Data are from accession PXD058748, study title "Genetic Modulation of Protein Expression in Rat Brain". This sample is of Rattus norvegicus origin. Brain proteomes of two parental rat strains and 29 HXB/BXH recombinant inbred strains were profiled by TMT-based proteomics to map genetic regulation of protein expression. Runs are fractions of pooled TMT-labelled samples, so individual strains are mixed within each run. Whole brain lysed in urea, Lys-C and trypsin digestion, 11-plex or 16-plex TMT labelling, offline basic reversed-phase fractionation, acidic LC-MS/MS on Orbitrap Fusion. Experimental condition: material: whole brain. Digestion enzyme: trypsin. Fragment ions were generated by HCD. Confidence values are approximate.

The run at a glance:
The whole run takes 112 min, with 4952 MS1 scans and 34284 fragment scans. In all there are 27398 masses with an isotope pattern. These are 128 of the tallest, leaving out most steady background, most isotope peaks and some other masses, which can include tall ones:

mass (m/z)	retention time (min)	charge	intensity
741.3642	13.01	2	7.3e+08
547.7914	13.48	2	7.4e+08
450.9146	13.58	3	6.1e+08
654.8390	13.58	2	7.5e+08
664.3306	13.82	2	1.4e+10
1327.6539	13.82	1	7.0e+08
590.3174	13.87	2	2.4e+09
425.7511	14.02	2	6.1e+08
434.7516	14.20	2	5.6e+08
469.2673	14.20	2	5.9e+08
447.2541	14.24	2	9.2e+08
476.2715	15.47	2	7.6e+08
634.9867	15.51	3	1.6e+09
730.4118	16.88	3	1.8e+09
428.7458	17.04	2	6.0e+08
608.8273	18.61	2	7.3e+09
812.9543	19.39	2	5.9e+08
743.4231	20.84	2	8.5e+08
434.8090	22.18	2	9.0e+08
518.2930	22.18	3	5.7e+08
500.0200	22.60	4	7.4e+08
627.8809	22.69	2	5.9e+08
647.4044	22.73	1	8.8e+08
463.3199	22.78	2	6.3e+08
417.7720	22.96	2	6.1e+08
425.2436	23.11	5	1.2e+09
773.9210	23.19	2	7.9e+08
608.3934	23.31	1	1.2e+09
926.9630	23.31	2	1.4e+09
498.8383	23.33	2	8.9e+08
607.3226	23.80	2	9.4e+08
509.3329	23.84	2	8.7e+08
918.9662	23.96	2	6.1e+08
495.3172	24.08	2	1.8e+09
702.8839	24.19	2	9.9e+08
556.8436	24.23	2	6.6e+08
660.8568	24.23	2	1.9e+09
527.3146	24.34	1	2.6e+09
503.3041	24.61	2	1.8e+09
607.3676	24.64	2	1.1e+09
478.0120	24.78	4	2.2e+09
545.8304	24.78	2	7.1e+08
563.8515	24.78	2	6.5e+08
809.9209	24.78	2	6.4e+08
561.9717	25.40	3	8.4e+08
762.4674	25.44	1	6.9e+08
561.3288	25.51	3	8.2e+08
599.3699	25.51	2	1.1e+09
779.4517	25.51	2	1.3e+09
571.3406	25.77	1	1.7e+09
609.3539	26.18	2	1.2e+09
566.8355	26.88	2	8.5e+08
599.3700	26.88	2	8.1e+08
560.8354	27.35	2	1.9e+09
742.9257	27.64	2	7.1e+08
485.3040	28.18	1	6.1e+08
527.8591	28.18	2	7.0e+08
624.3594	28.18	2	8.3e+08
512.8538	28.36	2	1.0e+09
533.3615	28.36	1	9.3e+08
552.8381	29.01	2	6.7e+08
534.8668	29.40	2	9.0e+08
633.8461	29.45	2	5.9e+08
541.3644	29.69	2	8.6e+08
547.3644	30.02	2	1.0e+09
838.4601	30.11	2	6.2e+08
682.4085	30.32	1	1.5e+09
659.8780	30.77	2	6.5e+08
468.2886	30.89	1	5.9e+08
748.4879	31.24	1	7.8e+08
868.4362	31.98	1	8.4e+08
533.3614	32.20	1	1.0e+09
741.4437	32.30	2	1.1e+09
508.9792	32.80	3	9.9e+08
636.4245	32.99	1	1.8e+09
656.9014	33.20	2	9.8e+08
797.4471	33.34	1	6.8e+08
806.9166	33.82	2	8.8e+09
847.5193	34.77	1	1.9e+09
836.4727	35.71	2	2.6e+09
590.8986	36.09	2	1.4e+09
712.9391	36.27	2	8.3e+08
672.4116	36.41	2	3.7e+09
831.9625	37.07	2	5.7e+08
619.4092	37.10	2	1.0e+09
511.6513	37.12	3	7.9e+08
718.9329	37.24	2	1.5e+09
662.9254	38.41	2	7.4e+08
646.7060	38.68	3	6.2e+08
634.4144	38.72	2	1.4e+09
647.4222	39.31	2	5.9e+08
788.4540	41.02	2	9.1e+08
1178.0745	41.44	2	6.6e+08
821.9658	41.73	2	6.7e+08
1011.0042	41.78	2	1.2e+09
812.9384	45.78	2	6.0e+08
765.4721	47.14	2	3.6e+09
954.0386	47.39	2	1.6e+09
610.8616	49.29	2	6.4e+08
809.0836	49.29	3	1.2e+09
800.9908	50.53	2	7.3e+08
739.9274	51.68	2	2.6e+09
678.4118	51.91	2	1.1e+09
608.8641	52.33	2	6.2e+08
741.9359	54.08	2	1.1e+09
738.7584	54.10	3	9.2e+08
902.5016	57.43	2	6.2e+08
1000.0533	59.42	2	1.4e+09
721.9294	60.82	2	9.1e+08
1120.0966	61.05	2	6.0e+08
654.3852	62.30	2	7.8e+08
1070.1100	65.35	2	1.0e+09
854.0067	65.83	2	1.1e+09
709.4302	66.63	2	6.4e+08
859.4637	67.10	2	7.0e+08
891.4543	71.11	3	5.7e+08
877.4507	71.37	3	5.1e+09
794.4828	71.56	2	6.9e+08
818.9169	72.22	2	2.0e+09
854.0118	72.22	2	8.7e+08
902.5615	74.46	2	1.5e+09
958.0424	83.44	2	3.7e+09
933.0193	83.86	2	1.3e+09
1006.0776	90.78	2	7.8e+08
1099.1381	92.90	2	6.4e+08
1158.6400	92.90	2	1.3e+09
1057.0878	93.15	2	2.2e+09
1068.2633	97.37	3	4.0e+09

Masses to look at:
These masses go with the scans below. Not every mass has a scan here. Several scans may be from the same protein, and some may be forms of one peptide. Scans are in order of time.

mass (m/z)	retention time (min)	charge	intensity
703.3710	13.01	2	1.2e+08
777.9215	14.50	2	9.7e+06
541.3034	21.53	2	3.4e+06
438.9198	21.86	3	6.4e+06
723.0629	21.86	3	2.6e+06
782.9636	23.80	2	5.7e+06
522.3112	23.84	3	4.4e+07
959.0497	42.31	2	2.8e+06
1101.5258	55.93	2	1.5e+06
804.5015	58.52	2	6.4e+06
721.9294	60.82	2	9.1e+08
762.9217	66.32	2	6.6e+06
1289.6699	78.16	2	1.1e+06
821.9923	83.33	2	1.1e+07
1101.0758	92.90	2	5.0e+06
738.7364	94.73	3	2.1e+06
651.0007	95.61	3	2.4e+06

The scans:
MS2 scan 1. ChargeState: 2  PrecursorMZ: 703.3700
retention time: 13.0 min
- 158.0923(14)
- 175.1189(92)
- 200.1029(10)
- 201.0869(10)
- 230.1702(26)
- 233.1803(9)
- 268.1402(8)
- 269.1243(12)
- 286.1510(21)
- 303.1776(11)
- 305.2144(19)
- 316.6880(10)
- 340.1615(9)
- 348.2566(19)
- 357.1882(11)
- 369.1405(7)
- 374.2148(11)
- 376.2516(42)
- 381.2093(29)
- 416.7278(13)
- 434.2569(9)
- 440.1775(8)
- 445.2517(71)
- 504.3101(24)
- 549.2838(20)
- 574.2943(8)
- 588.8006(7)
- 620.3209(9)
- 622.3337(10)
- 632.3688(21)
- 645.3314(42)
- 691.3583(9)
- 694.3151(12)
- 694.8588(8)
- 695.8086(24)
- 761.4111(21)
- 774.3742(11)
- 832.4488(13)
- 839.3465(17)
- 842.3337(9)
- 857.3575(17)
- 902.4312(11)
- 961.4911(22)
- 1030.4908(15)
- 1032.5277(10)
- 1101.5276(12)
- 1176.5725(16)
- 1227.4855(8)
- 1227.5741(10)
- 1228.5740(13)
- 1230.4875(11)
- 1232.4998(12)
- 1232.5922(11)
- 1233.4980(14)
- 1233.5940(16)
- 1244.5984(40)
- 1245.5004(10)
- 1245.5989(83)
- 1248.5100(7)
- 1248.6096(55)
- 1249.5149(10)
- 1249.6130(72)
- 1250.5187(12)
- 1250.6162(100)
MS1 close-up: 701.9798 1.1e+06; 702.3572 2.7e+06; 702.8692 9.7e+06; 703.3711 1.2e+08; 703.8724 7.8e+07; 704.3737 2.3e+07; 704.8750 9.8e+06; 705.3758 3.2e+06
Putative peptide: [TMTpro]-AQQEAEAAQR
Match confidence: 0.99
Source protein: Tubulin-folding cofactor B (Tbcb, Q1RP74)
Marked peaks: 175.12 y(1); 445.25 y(4); 376.25 b(1); 645.33 y(6); 504.31 b(2); 961.49 b(6); 761.41 b(4); 632.37 b(3); 286.15 y(2)-NH3; 348.26 a(1); 305.21 whole tag; 1030.49 y(9); 158.09 y(1)-NH3; 832.45 b(5); 303.18 y(2); 774.37 y(7); 902.43 y(8); 357.19 y(3)-NH3; 374.21 y(3); 1032.53 b(7); 574.29 y(5); 694.86 precursor-NH3++

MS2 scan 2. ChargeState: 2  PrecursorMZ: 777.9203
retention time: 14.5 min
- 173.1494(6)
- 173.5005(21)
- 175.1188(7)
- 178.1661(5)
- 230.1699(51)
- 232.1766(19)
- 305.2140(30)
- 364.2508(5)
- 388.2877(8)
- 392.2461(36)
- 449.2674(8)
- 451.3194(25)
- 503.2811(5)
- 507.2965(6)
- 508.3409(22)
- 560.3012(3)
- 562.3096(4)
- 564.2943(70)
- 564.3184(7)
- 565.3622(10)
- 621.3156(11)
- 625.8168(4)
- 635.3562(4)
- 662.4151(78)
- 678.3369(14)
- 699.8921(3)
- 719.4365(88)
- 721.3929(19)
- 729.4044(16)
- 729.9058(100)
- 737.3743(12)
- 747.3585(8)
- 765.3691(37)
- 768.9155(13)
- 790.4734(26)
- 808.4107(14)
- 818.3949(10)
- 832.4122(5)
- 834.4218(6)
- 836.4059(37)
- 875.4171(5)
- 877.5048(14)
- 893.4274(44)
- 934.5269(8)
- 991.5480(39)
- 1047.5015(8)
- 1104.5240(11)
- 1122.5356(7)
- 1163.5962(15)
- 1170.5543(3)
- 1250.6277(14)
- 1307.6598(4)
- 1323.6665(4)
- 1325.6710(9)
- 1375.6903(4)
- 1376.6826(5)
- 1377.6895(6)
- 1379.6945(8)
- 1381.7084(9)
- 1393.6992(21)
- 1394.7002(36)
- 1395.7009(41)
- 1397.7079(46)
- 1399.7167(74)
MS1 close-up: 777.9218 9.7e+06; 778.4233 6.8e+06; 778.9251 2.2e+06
Putative peptide: [TMTpro]-SGDGGSAGPGGK[TMTpro]
Match confidence: 0.99
Source protein: Protein CDV3 homolog (Cdv3, Q5XIM5)
Marked peaks: 719.44 y(5); 662.42 y(4); 564.29 b(3); 893.43 b(8); 991.55 y(9); 765.37 b(6); 836.41 b(7); 392.25 b(1); 305.21 whole tag; 790.47 y(6); 451.32 y(1); 508.34 y(2); 1163.60 y(11); 877.50 y(7); 808.41 a(7); 678.34 b(5); 768.92 precursor-H2O++; 737.37 a(6); 1104.52 b(11); 621.32 b(4); 818.39 b(7)-H2O; 565.36 y(3); 747.36 b(6)-H2O; 1047.50 b(10); 449.27 b(2); 934.53 y(8); 875.42 b(8)-H2O; 364.25 a(1)

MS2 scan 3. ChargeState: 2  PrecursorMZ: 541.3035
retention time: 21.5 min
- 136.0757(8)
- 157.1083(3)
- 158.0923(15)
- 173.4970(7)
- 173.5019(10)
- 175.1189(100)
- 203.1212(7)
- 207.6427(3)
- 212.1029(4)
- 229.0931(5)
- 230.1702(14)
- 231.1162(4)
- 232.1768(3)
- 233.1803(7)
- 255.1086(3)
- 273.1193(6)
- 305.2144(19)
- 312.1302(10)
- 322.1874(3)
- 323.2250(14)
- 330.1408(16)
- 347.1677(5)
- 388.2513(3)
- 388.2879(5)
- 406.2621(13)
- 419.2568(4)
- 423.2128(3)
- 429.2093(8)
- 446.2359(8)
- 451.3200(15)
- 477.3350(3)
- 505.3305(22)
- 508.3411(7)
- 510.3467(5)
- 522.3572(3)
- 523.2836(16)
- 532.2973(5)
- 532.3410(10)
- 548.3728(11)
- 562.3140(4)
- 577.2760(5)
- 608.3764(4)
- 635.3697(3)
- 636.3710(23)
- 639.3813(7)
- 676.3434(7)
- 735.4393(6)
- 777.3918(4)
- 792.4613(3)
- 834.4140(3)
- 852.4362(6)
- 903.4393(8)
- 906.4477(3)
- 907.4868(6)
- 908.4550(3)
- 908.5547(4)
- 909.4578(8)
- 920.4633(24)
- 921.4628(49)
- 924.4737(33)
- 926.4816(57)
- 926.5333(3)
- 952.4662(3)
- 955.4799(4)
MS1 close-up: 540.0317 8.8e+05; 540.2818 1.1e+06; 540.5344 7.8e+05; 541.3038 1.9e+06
Putative peptide: [TMTpro]-TVMVGDR
Match confidence: 0.99
Source protein: Glycerol-3-phosphate phosphatase (Pgp, D3ZDK7)
Marked peaks: 175.12 y(1); 636.37 b(3); 505.33 b(2); 305.21 whole tag; 330.14 y(3)-NH3; 158.09 y(1)-NH3; 406.26 b(1); 446.24 y(4); 429.21 y(4)-NH3; 676.34 y(6); 735.44 b(4); 273.12 y(2)-NH3; 907.49 b(6); 577.28 y(5); 347.17 y(3); 532.30 precursor-H2O++; 608.38 a(3); 792.46 b(5); 157.11 y(1)-H2O; 477.34 a(2)

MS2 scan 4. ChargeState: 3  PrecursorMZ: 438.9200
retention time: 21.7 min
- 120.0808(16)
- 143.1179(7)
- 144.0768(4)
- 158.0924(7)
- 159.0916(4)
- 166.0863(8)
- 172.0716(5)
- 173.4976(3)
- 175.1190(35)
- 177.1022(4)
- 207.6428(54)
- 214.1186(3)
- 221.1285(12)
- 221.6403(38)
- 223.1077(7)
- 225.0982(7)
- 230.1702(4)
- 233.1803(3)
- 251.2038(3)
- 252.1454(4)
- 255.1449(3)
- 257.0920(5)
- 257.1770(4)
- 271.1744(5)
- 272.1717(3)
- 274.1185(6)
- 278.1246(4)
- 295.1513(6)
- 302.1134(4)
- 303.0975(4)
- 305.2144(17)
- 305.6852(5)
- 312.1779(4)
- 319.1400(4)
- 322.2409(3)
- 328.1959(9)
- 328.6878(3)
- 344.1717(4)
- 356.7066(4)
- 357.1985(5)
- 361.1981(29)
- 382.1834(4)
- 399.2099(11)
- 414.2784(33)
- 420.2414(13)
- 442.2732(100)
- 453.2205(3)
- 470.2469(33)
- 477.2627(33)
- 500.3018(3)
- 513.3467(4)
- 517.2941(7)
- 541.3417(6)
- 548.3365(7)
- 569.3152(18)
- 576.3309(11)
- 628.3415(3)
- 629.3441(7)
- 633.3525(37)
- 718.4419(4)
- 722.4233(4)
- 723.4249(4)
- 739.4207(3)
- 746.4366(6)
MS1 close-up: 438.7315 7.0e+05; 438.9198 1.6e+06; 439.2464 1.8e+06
Putative peptide: [TMTpro]-DGVGLVASHR
Match confidence: 0.99
Source protein: Fibroblast growth factor receptor (Fgfr3, A0A0G2K210)
Marked peaks: 633.35 b(4); 175.12 y(1); 470.25 y(4); 477.26 b(2); 569.32 y(5); 305.21 whole tag; 420.24 b(1); 399.21 y(3); 576.33 b(3); 548.34 a(3); 158.09 y(1)-NH3; 295.15 y(2)-NH3; 746.44 b(5); 312.18 y(2); 718.44 a(5); 382.18 y(3)-NH3; 739.42 y(7); 214.12 internal GVG; 453.22 y(4)-NH3

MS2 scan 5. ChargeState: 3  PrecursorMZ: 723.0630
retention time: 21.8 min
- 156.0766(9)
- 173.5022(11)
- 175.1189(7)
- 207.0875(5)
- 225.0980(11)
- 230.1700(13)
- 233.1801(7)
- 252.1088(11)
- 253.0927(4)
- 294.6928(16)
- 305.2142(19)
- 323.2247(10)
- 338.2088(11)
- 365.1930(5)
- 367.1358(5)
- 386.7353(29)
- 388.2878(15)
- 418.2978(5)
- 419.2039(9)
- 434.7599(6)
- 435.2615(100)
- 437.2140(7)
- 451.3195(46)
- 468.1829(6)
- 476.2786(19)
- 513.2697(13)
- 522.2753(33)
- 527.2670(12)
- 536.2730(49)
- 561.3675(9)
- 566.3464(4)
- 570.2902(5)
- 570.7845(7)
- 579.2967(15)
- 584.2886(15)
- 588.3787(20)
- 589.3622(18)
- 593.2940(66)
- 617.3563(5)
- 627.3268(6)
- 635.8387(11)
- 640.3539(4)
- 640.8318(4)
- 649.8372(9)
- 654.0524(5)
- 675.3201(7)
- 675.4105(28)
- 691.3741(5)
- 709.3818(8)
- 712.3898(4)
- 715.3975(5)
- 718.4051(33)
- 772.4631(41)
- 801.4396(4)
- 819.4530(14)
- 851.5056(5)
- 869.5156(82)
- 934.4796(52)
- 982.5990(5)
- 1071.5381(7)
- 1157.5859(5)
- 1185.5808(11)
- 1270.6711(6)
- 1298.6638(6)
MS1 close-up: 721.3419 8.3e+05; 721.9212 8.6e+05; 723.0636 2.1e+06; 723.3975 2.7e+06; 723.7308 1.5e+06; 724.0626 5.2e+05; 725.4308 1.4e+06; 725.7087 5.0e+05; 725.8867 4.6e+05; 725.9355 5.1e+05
Putative peptide: [TMTpro]-GNIETNHDLPPSHK[TMTpro]
Match confidence: 0.99
Source protein: Isocitrate dehydrogenase [NAD] subunit gamma 1, mitochondrial (Idh3g, P41565)
Marked peaks: 435.26 y(5)++; 869.52 y(5); 593.29 b(8)++; 451.32 y(1); 772.46 y(4); 718.41 b(4); 386.74 y(4)++; 675.41 y(3); 588.38 y(2); 476.28 b(2); 305.21 whole tag; 589.36 b(3); 294.69 y(2)++; 584.29 b(8)-H2O++; 819.45 b(5); 527.27 b(7)-NH3++; 252.11 internal NH; 225.10 internal SH; 1185.58 b(8); 338.21 y(3)++; 419.20 internal PPSH; 649.84 b(9)++; 561.37 a(3); 468.18 internal TNHD; 1298.66 b(9); 1270.67 a(9); 207.09 internal SH-H2O; 982.60 y(6); 851.51 y(5)-H2O; 1157.59 a(8); 367.14 internal NHD; 640.83 b(9)-H2O++; 801.44 b(5)-H2O; 253.09 internal HD

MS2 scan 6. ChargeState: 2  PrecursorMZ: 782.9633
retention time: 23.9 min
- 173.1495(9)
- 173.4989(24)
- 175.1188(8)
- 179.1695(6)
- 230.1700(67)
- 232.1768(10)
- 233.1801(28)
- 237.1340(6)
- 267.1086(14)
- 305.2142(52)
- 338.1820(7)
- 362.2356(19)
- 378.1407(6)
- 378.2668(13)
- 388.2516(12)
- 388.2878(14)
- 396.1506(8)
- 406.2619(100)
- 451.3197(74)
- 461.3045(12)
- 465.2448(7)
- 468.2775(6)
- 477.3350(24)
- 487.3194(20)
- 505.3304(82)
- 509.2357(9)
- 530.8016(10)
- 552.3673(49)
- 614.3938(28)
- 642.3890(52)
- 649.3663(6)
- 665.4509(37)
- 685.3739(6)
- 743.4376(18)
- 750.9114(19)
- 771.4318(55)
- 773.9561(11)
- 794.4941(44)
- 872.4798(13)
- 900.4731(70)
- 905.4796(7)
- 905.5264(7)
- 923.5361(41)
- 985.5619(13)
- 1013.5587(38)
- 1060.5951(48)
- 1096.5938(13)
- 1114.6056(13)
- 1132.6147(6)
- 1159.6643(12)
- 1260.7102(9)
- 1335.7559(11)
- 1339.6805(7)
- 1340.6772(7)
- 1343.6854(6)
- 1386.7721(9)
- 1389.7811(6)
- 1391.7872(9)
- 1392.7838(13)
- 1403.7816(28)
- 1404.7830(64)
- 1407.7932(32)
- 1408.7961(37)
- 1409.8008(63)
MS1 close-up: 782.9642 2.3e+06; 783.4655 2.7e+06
Putative peptide: [TMTpro]-TVHEELTK[TMTpro]
Match confidence: 0.99
Source protein: Dedicator of cytokinesis 9 (Dock9, F1LSM8)
Marked peaks: 406.26 b(1); 505.33 b(2); 451.32 y(1); 900.47 b(5); 771.43 b(4); 642.39 b(3); 305.21 whole tag; 552.37 y(2); 1060.60 y(6); 794.49 y(4); 923.54 y(5); 1013.56 b(6); 665.45 y(3); 614.39 a(3); 477.34 a(2); 487.32 b(2)-H2O; 743.44 a(4); 267.11 internal HE; 985.56 a(6); 1114.61 b(7); 1096.59 b(7)-H2O; 872.48 a(5); 378.27 a(1); 1159.66 y(7); 773.96 precursor-H2O++; 530.80 y(6)++; 509.24 internal HEEL; 396.15 internal HEE; 905.53 y(5)-H2O; 378.14 internal HEE-H2O; 237.13 internal VH

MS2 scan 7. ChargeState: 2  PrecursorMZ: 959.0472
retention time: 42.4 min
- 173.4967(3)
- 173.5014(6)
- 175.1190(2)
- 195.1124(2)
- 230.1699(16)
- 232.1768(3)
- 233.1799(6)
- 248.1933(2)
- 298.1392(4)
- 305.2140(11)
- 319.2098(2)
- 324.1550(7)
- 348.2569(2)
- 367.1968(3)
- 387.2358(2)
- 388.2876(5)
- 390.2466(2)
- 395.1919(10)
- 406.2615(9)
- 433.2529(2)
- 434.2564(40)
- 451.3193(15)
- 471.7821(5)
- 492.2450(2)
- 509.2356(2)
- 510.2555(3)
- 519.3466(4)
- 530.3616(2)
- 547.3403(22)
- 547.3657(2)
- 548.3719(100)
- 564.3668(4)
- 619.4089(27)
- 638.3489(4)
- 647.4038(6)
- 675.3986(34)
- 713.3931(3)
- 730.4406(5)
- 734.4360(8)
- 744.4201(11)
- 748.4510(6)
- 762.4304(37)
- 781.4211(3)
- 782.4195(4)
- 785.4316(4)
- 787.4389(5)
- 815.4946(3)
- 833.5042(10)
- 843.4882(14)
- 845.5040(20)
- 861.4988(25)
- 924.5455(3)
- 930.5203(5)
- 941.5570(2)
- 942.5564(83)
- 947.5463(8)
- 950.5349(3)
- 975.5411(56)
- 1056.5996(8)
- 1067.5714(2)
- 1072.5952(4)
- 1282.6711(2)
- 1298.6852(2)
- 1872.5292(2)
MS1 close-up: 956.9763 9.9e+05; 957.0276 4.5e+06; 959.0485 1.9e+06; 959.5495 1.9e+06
Putative peptide: [TMTpro]-ELQSVNPPEAPK[TMTpro]
Match confidence: 0.99
Source protein: G-patch domain and KOW motifs-containing protein (Gpkow, G3V8Z3)
Marked peaks: 548.37 y(2); 942.56 y(6); 975.54 b(6); 434.26 b(1); 762.43 b(4); 675.40 b(3); 619.41 y(3); 861.50 b(5); 547.34 b(2); 845.50 y(5); 451.32 y(1); 843.49 b(5)-H2O; 744.42 b(4)-H2O; 305.21 whole tag; 833.50 a(5); 395.19 internal PPEA; 406.26 a(1); 947.55 a(6); 734.44 a(4); 1056.60 y(7); 324.16 internal PPE; 647.40 a(3); 748.45 y(4); 471.78 y(6)++; 730.44 y(4)-H2O; 1072.60 b(7); 298.14 internal PEA; 519.35 a(2); 924.55 y(6)-H2O; 950.53 precursor-NH3++; 1298.69 b(9); 195.11 internal PP; 530.36 y(2)-H2O; 492.25 internal PPEAP

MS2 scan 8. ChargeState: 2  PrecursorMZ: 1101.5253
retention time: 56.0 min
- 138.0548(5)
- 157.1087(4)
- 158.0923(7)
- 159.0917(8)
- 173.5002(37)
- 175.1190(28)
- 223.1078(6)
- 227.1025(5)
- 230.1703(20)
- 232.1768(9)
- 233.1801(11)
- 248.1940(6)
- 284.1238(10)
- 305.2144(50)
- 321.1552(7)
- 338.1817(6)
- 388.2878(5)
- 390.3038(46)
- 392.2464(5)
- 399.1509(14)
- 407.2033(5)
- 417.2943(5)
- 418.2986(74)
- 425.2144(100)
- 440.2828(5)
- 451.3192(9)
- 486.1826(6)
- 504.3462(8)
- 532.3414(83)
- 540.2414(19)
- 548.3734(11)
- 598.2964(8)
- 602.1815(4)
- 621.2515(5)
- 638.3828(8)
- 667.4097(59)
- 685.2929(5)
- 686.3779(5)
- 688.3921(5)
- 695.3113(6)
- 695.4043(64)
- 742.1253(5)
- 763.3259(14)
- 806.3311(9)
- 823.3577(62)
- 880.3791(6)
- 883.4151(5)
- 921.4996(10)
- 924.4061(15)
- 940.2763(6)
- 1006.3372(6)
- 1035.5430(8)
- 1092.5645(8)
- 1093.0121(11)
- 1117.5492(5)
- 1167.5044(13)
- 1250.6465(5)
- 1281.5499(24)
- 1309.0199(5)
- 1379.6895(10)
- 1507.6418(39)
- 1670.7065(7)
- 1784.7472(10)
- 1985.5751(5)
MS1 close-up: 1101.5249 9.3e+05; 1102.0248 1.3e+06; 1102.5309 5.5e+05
Putative peptide: [TMTpro]-LNYPENGWTPGEDSYR
Match confidence: 0.99
Source protein: Neuropilin-1 (Nrp1, Q9QWJ9)
Marked peaks: 425.21 y(3); 532.34 b(2); 418.30 b(1); 695.40 b(3); 823.36 y(7); 667.41 a(3); 305.21 whole tag; 390.30 a(1); 1507.64 y(13); 175.12 y(1); 1281.55 y(11); 540.24 y(4); 924.41 y(8); 399.15 internal PGED; 1167.50 y(10); 1093.01 precursor-NH3++; 284.12 internal PGE; 1784.75 y(15); 921.50 b(5); 1379.69 b(9); 806.33 y(7)-NH3; 504.35 a(2); 1035.54 b(6); 159.09 W immonium; 1092.56 b(7); 321.16 y(2)-NH3; 158.09 y(1)-NH3; 1670.71 y(14); 338.18 y(2); 486.18 internal PGEDS; 407.20 y(3)-H2O; 685.29 internal PENGWT; 227.10 internal PE; 157.11 y(1)-H2O

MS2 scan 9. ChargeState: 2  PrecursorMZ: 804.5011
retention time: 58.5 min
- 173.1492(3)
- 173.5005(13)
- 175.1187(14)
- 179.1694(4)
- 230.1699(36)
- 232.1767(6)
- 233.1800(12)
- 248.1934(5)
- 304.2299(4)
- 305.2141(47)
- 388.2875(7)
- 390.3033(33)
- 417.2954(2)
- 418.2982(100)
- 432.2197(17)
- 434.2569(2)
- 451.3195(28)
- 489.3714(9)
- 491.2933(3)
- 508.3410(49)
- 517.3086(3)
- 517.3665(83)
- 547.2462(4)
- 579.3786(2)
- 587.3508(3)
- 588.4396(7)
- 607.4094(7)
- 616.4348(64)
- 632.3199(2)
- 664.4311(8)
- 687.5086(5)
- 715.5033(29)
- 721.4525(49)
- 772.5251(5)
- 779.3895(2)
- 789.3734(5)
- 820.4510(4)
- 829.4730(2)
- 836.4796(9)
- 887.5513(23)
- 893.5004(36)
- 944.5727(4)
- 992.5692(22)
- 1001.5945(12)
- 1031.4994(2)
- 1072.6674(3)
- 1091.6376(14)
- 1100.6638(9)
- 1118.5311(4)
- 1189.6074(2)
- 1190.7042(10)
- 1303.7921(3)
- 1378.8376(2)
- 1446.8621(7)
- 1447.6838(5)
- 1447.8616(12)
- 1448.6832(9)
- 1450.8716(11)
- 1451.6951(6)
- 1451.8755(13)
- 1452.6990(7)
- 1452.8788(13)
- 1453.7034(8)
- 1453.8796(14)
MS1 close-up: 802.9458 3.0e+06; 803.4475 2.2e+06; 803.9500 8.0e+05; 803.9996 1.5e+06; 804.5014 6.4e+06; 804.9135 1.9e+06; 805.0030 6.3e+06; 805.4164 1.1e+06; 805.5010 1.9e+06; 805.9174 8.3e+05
Putative peptide: [TMTpro]-LVVVGDGGVGK[TMTpro]
Match confidence: 0.99
Source protein: Ras-related protein M-Ras (Mras, P97538)
Marked peaks: 418.30 b(1); 517.37 b(2); 616.43 b(3); 508.34 y(2); 721.45 y(5); 305.21 whole tag; 893.50 y(7); 390.30 a(1); 715.50 b(4); 451.32 y(1); 887.55 b(6); 992.57 y(8); 1091.64 y(9); 1001.59 b(8); 1190.70 y(10); 836.48 y(6); 489.37 a(2); 1100.66 b(9); 664.43 y(4); 607.41 y(3); 588.44 a(3); 772.53 b(5); 687.51 a(4); 944.57 b(7); 1072.67 a(9)
Probably mixed in: [TMTpro]-WSLELEDQER (2+), giving 175.12 y(1); 432.22 y(3); 547.25 y(4); 789.37 y(6); 820.45 b(4); 1031.50 y(8); 1118.53 y(9)

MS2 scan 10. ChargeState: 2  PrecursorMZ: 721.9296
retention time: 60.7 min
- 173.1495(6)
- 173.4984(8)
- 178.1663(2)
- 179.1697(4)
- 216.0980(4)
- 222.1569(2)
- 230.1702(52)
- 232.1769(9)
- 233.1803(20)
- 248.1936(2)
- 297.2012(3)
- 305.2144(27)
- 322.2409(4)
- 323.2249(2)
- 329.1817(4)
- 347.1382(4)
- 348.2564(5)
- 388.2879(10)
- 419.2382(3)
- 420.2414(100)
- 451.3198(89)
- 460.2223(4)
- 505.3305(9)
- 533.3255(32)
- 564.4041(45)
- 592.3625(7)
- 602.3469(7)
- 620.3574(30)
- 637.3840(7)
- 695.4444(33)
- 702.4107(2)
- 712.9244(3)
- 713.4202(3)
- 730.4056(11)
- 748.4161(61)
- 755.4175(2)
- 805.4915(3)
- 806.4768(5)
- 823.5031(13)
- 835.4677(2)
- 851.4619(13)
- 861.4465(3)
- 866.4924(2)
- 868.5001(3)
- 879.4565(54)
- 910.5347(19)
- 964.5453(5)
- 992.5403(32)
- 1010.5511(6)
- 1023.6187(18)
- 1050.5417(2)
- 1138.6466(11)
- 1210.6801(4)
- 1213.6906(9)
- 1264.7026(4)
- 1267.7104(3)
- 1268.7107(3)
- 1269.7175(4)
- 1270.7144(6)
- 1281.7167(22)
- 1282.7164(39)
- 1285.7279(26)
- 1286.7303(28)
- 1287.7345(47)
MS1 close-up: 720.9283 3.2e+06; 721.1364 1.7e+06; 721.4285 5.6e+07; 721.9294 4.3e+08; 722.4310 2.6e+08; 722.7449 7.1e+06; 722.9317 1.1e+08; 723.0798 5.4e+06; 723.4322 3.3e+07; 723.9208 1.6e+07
Putative peptide: [TMTpro]-DLSQMLK[TMTpro]
Match confidence: 0.85
Close rivals: [TMTpro]-DLSQMIK[TMTpro] - 0.15
These differ only by I and L, which have the same mass.
Source protein: Syntaxin-binding protein 1 (Stxbp1, P61765) (or a close relative)
Marked peaks for the leading candidate: 420.24 b(1); 451.32 y(1); 748.42 b(4); 879.46 b(5); 564.40 y(2); 695.44 y(3); 533.33 b(2); 992.54 b(6); 620.36 b(3); 305.21 whole tag; 910.53 y(5); 1023.62 y(6); 851.46 a(5); 823.50 y(4); 730.41 b(4)-H2O; 505.33 a(2); 602.35 b(3)-H2O; 592.36 a(3); 806.48 y(4)-NH3; 964.55 a(6); 347.14 internal SQM; 216.10 internal SQ; 329.18 internal LSQ; 460.22 internal LSQM; 713.42 precursor-NH3++; 861.45 b(5)-H2O; 712.92 precursor-H2O++; 805.49 y(4)-H2O

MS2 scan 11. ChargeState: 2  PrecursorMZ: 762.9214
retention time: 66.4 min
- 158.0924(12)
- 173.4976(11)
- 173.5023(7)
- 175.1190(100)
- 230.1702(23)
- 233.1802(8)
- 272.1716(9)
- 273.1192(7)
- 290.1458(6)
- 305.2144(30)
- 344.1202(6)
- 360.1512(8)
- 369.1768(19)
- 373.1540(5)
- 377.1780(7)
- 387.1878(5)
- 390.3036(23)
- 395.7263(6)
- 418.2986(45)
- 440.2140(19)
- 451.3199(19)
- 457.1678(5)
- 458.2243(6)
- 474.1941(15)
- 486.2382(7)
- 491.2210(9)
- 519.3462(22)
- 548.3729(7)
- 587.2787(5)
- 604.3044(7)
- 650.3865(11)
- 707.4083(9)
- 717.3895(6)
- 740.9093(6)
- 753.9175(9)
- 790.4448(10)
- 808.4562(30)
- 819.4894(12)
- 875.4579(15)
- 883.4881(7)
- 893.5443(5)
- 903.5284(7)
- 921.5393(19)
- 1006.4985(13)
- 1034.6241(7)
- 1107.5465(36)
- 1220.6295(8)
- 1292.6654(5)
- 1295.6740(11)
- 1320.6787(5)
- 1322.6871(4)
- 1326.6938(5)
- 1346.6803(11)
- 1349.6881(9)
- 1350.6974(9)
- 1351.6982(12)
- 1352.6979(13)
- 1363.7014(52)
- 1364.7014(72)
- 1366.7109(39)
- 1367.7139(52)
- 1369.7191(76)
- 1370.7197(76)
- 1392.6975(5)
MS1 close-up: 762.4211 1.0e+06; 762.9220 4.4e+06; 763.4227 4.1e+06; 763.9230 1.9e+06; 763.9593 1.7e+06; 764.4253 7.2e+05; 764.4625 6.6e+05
Putative peptide: [TMTpro]-LTMGTLLNSDR
Match confidence: 0.99
Source protein: Voltage-dependent calcium channel gamma-3 subunit (Cacng3, Q8VHX0)
Marked peaks: 175.12 y(1); 418.30 b(1); 1107.55 y(10); 808.46 b(5); 305.21 whole tag; 390.30 a(1); 519.35 b(2); 921.54 b(6); 474.19 y(4)-NH3; 875.46 y(8); 1006.50 y(9); 158.09 y(1)-NH3; 650.39 b(3); 790.44 b(5)-H2O; 491.22 y(4); 707.41 b(4); 753.92 precursor-H2O++; 360.15 y(3)-NH3; 273.12 y(2)-NH3; 903.53 b(6)-H2O; 604.30 y(5); 377.18 y(3); 1034.62 b(7); 290.15 y(2); 717.39 y(6); 893.54 a(6); 587.28 y(5)-NH3

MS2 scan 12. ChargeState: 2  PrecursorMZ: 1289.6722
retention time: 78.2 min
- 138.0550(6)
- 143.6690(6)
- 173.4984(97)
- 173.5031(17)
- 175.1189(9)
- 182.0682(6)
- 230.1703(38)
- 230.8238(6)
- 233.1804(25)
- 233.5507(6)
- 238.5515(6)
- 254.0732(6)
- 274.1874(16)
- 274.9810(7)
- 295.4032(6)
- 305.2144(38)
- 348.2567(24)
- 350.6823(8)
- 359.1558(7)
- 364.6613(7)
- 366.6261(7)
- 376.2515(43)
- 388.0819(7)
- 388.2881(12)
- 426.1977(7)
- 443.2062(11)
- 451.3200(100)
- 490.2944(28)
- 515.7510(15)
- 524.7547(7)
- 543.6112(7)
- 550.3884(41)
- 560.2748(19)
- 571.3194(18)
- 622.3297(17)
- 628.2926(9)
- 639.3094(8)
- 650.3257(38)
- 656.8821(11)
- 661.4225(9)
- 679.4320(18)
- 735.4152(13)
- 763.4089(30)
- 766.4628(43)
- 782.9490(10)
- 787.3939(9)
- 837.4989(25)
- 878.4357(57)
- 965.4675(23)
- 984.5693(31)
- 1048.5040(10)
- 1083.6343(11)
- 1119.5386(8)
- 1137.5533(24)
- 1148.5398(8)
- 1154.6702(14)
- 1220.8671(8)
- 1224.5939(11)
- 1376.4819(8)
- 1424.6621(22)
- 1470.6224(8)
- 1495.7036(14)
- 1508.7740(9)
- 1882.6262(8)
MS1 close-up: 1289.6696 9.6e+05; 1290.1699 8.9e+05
Putative peptide: [TMTpro]-ANC[Carbamidomethyl]IDSTASAEAVFASEVK[TMTpro]
Match confidence: 0.99
Source protein: rRNA 2'-O-methyltransferase fibrillarin (Fbl, P22509)
Marked peaks: 451.32 y(1); 878.44 b(5); 376.25 b(1); 766.46 y(4); 550.39 y(2); 305.21 whole tag; 650.33 b(3); 984.57 y(6); 763.41 b(4); 490.29 b(2); 837.50 y(5); 1137.55 b(8); 348.26 a(1); 965.47 b(6); 1424.66 b(11); 679.43 y(3); 622.33 a(3); 1495.70 b(12); 1154.67 y(8); 735.42 a(4); 1224.59 b(9); 1083.63 y(7); 1048.50 b(7)-H2O; 661.42 y(3)-H2O; 1119.54 b(8)-H2O; 359.16 internal ASAE

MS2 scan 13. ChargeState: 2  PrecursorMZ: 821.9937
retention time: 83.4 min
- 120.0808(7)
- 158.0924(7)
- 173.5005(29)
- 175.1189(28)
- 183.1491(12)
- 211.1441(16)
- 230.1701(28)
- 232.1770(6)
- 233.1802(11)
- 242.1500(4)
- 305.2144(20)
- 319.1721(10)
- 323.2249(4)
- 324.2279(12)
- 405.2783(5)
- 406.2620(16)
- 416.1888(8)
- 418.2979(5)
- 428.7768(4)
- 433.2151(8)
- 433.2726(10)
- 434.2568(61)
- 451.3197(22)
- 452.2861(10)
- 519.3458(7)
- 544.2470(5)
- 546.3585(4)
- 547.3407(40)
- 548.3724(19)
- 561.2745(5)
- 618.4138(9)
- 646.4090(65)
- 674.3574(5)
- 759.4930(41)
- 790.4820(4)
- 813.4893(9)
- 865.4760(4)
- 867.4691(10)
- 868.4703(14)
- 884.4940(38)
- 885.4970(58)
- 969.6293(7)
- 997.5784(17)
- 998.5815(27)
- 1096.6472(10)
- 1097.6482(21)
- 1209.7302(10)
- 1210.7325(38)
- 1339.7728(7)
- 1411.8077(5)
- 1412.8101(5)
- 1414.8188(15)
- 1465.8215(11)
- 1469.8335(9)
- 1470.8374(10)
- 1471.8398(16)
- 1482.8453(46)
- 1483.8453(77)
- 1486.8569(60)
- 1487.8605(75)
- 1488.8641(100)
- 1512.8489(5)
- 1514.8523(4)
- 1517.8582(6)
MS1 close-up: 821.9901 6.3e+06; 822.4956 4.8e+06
Putative peptide: [TMTpro]-ELVIPLIQNGSR
Match confidence: 0.99
Source protein: G-patch domain and KOW motifs-containing protein (Gpkow, G3V8Z3)
Marked peaks: 646.41 b(3); 434.26 b(1); 759.49 b(4); 547.34 b(2); 884.49 y(8); 175.12 y(1); 305.21 whole tag; 997.58 y(9); 406.26 a(1); 324.23 internal IPL; 1096.65 y(10); 319.17 y(3); 867.47 y(8)-NH3; 1209.73 y(11); 452.29 internal PLIQ; 618.41 a(3); 433.22 y(4); 416.19 y(4)-NH3; 519.35 a(2); 969.63 b(6); 158.09 y(1)-NH3; 544.25 y(5)-NH3; 674.36 y(6); 561.27 y(5)

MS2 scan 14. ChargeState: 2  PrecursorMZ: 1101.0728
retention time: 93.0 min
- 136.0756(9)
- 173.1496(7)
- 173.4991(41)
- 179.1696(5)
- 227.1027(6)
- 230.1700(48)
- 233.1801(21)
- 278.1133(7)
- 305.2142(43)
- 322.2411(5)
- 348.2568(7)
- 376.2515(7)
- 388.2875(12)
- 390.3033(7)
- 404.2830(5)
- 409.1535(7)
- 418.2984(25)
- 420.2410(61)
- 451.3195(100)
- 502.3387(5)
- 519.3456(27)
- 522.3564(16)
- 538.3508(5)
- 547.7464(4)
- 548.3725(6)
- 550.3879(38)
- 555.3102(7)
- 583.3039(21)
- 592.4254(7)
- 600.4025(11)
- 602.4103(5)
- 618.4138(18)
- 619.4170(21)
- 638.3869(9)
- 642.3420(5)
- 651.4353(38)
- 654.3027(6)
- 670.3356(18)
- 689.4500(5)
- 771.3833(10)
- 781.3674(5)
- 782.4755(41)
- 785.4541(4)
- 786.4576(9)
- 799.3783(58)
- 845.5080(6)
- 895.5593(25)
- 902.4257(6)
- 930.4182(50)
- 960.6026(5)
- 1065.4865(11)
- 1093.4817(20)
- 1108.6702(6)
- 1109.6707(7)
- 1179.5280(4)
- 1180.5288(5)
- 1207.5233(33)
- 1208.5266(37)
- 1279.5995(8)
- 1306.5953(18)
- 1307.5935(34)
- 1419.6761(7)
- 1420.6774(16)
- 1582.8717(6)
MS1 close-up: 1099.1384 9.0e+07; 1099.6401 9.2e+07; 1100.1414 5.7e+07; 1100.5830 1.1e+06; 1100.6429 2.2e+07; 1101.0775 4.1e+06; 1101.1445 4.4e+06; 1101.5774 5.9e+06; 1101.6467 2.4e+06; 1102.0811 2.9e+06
Putative peptide: [TMTpro]-DYSEMYNVIMTVK[TMTpro]
Match confidence: 0.99
Source protein: Sodium-dependent neutral amino acid transporter SLC6A17 (Slc6a17, P31662)
Marked peaks: 451.32 y(1); 420.24 b(1); 799.38 b(4); 930.42 b(5); 305.21 whole tag; 782.48 y(4); 550.39 y(2); 651.44 y(3); 1208.53 b(7) isotope; 1207.52 b(7); 895.56 y(5); 583.30 b(2); 1093.48 b(6); 1306.60 b(8); 670.34 b(3); 1065.49 a(6); 771.38 a(4); 136.08 Y immonium; 555.31 a(2); 278.11 internal YN; 1419.68 b(9); 1109.67 y(7) isotope; 409.15 internal MYN; 1108.67 y(7); 902.43 a(5); 1180.53 a(7) isotope; 642.34 a(3); 781.37 b(4)-H2O; 1179.53 a(7)

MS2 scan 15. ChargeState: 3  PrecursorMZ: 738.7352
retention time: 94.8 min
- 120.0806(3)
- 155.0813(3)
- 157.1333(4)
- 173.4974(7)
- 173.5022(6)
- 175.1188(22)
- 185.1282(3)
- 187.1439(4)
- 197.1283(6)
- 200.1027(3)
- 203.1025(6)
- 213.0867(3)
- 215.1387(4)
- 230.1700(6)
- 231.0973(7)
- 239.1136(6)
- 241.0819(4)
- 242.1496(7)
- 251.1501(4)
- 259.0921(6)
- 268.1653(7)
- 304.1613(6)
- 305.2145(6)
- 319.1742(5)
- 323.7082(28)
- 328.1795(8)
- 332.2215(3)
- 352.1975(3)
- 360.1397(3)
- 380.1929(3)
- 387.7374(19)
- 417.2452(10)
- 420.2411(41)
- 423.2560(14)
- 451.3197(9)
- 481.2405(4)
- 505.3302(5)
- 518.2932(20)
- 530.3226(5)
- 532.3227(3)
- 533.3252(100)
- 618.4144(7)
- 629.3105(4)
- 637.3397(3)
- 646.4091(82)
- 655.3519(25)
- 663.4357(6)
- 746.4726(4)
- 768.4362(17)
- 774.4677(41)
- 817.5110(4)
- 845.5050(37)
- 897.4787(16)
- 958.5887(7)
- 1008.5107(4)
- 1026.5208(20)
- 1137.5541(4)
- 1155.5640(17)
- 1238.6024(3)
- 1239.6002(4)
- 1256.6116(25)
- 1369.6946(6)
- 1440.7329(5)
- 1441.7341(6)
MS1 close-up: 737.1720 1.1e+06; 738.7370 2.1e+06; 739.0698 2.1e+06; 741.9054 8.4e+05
Putative peptide: [TMTpro]-DLLQALTEEELHTLER
Match confidence: 0.99
Source protein: Lateral signaling target protein 2 homolog (Zfyve28, A0A8I5ZMR3)
Marked peaks: 533.33 b(2); 646.41 b(3); 774.47 b(4); 420.24 b(1); 845.51 b(5); 655.35 y(5); 1256.61 y(10); 175.12 y(1); 518.29 y(4); 1026.52 y(8); 768.44 y(6); 1155.56 y(9); 897.48 y(7); 417.25 y(3); 328.18 y(5)++; 231.10 internal TE; 618.41 a(3); 958.59 b(6); 242.15 internal LQ; 1441.73 y(12) isotope; 239.11 internal HT; 259.09 internal EE; 1369.69 y(11); 304.16 y(2); 203.10 internal TE-CO; 197.13 internal LT-H2O; 305.21 whole tag; 505.33 a(2); 1440.73 y(12); 319.17 y(5)-H2O++; 157.13 internal AL-CO; 746.47 a(4); 215.14 internal LT; 481.24 internal ELHT; 241.08 internal EE-H2O; 251.15 internal LH; 817.51 a(5); 1008.51 y(8)-H2O; 187.14 internal LT-CO; 1137.55 y(9)-H2O; 1239.60 y(10)-H2O isotope; 352.20 internal LHT; 213.09 internal TE-H2O; 200.10 internal QA; 360.14 internal TEE; 380.19 internal ELH; 185.13 internal AL; 637.34 y(5)-H2O; 1238.60 y(10)-H2O

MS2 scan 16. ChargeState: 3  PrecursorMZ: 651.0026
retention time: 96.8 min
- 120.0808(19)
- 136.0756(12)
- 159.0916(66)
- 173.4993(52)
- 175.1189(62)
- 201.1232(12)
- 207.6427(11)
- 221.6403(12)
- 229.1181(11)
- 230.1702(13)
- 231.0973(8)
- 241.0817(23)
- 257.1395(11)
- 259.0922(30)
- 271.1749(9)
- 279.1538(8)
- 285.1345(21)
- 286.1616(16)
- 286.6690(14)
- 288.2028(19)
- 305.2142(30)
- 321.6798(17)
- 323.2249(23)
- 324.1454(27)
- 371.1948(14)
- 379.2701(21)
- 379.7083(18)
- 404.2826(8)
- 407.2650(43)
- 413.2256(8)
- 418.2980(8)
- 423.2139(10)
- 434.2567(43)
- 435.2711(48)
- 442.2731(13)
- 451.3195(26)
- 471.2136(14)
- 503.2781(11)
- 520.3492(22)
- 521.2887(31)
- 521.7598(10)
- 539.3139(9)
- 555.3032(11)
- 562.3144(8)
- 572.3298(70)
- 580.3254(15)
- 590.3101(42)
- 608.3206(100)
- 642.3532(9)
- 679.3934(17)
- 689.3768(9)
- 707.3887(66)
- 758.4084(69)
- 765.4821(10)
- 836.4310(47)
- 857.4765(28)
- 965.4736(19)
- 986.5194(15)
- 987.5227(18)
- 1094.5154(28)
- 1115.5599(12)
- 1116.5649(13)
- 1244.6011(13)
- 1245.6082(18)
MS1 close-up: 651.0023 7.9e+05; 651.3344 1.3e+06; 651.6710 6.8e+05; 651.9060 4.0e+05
Putative peptide: [TMTpro]-ESSVEEEVWHFLR
Match confidence: 0.99
Source protein: Pyrophosphatase (Inorganic) 2 (Predicted), isoform CRA_b (Ppa2_predicted, A6HVU9)
Marked peaks: 608.32 b(3); 572.33 y(4); 758.41 y(5); 159.09 W immonium; 707.39 b(4); 175.12 y(1); 435.27 y(3); 836.43 b(5); 434.26 b(1); 590.31 b(3)-H2O; 521.29 b(2); 305.21 whole tag; 259.09 internal EE; 857.48 y(6); 1094.52 b(7); 324.15 internal WH; 241.08 internal EE-H2O; 285.13 internal HF; 288.20 y(2); 120.08 F immonium; 965.47 b(6); 1245.61 y(9) isotope; 379.71 y(5)++; 987.52 y(7) isotope; 679.39 a(4); 580.33 a(3); 986.52 y(7); 471.21 internal WHF; 286.67 y(4)++; 371.19 y(5)-NH3++; 1116.56 y(8) isotope; 1244.60 y(9); 201.12 internal VE-CO; 1115.56 y(8); 555.30 y(4)-NH3; 503.28 b(2)-H2O; 257.14 internal HF-CO; 229.12 internal VE; 423.21 internal VWH; 689.38 b(4)-H2O; 271.17 y(2)-NH3; 231.10 internal EE-CO

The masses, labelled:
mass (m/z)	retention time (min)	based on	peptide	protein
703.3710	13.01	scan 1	[TMTpro]-AQQEAEAAQR	Tbcb
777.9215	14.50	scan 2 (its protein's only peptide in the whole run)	[TMTpro]-SGDGGSAGPGGK[TMTpro]	Cdv3 (rests on one peptide)
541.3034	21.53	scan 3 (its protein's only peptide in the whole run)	[TMTpro]-TVMVGDR	Pgp (rests on one peptide)
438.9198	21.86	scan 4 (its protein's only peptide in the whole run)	[TMTpro]-DGVGLVASHR	Fgfr3 (rests on one peptide)
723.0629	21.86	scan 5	[TMTpro]-GNIETNHDLPPSHK[TMTpro]	Idh3g
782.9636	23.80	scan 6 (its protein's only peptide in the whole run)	[TMTpro]-TVHEELTK[TMTpro]	Dock9 (rests on one peptide)
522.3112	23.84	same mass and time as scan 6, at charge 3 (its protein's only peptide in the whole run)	[TMTpro]-TVHEELTK[TMTpro]	Dock9 (rests on one peptide)
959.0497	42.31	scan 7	[TMTpro]-ELQSVNPPEAPK[TMTpro]	Gpkow
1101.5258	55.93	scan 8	[TMTpro]-LNYPENGWTPGEDSYR	Nrp1
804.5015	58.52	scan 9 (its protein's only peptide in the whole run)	[TMTpro]-LVVVGDGGVGK[TMTpro]	Mras (rests on one peptide)
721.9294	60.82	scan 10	[TMTpro]-DLSQMLK[TMTpro]	Stxbp1 (or a close relative)
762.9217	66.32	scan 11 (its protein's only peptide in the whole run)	[TMTpro]-LTMGTLLNSDR	Cacng3 (rests on one peptide)
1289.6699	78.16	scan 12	[TMTpro]-ANC[Carbamidomethyl]IDSTASAEAVFASEVK[TMTpro]	Fbl
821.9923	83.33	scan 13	[TMTpro]-ELVIPLIQNGSR	Gpkow
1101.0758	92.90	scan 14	[TMTpro]-DYSEMYNVIMTVK[TMTpro]	Slc6a17
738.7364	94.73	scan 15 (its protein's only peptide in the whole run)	[TMTpro]-DLLQALTEEELHTLER	Zfyve28 (rests on one peptide)
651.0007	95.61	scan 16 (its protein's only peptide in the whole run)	[TMTpro]-ESSVEEEVWHFLR	Pyrophosphatase (Inorganic) 2 (Predicted), isoform CRA_b (A6HVU9) (rests on one peptide)

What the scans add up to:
- Scans 7 and 13: 2 peptides of G-patch domain and KOW motifs-containing protein (Gpkow, G3V8Z3). These scans cover residues 54-77 of its 487 residues.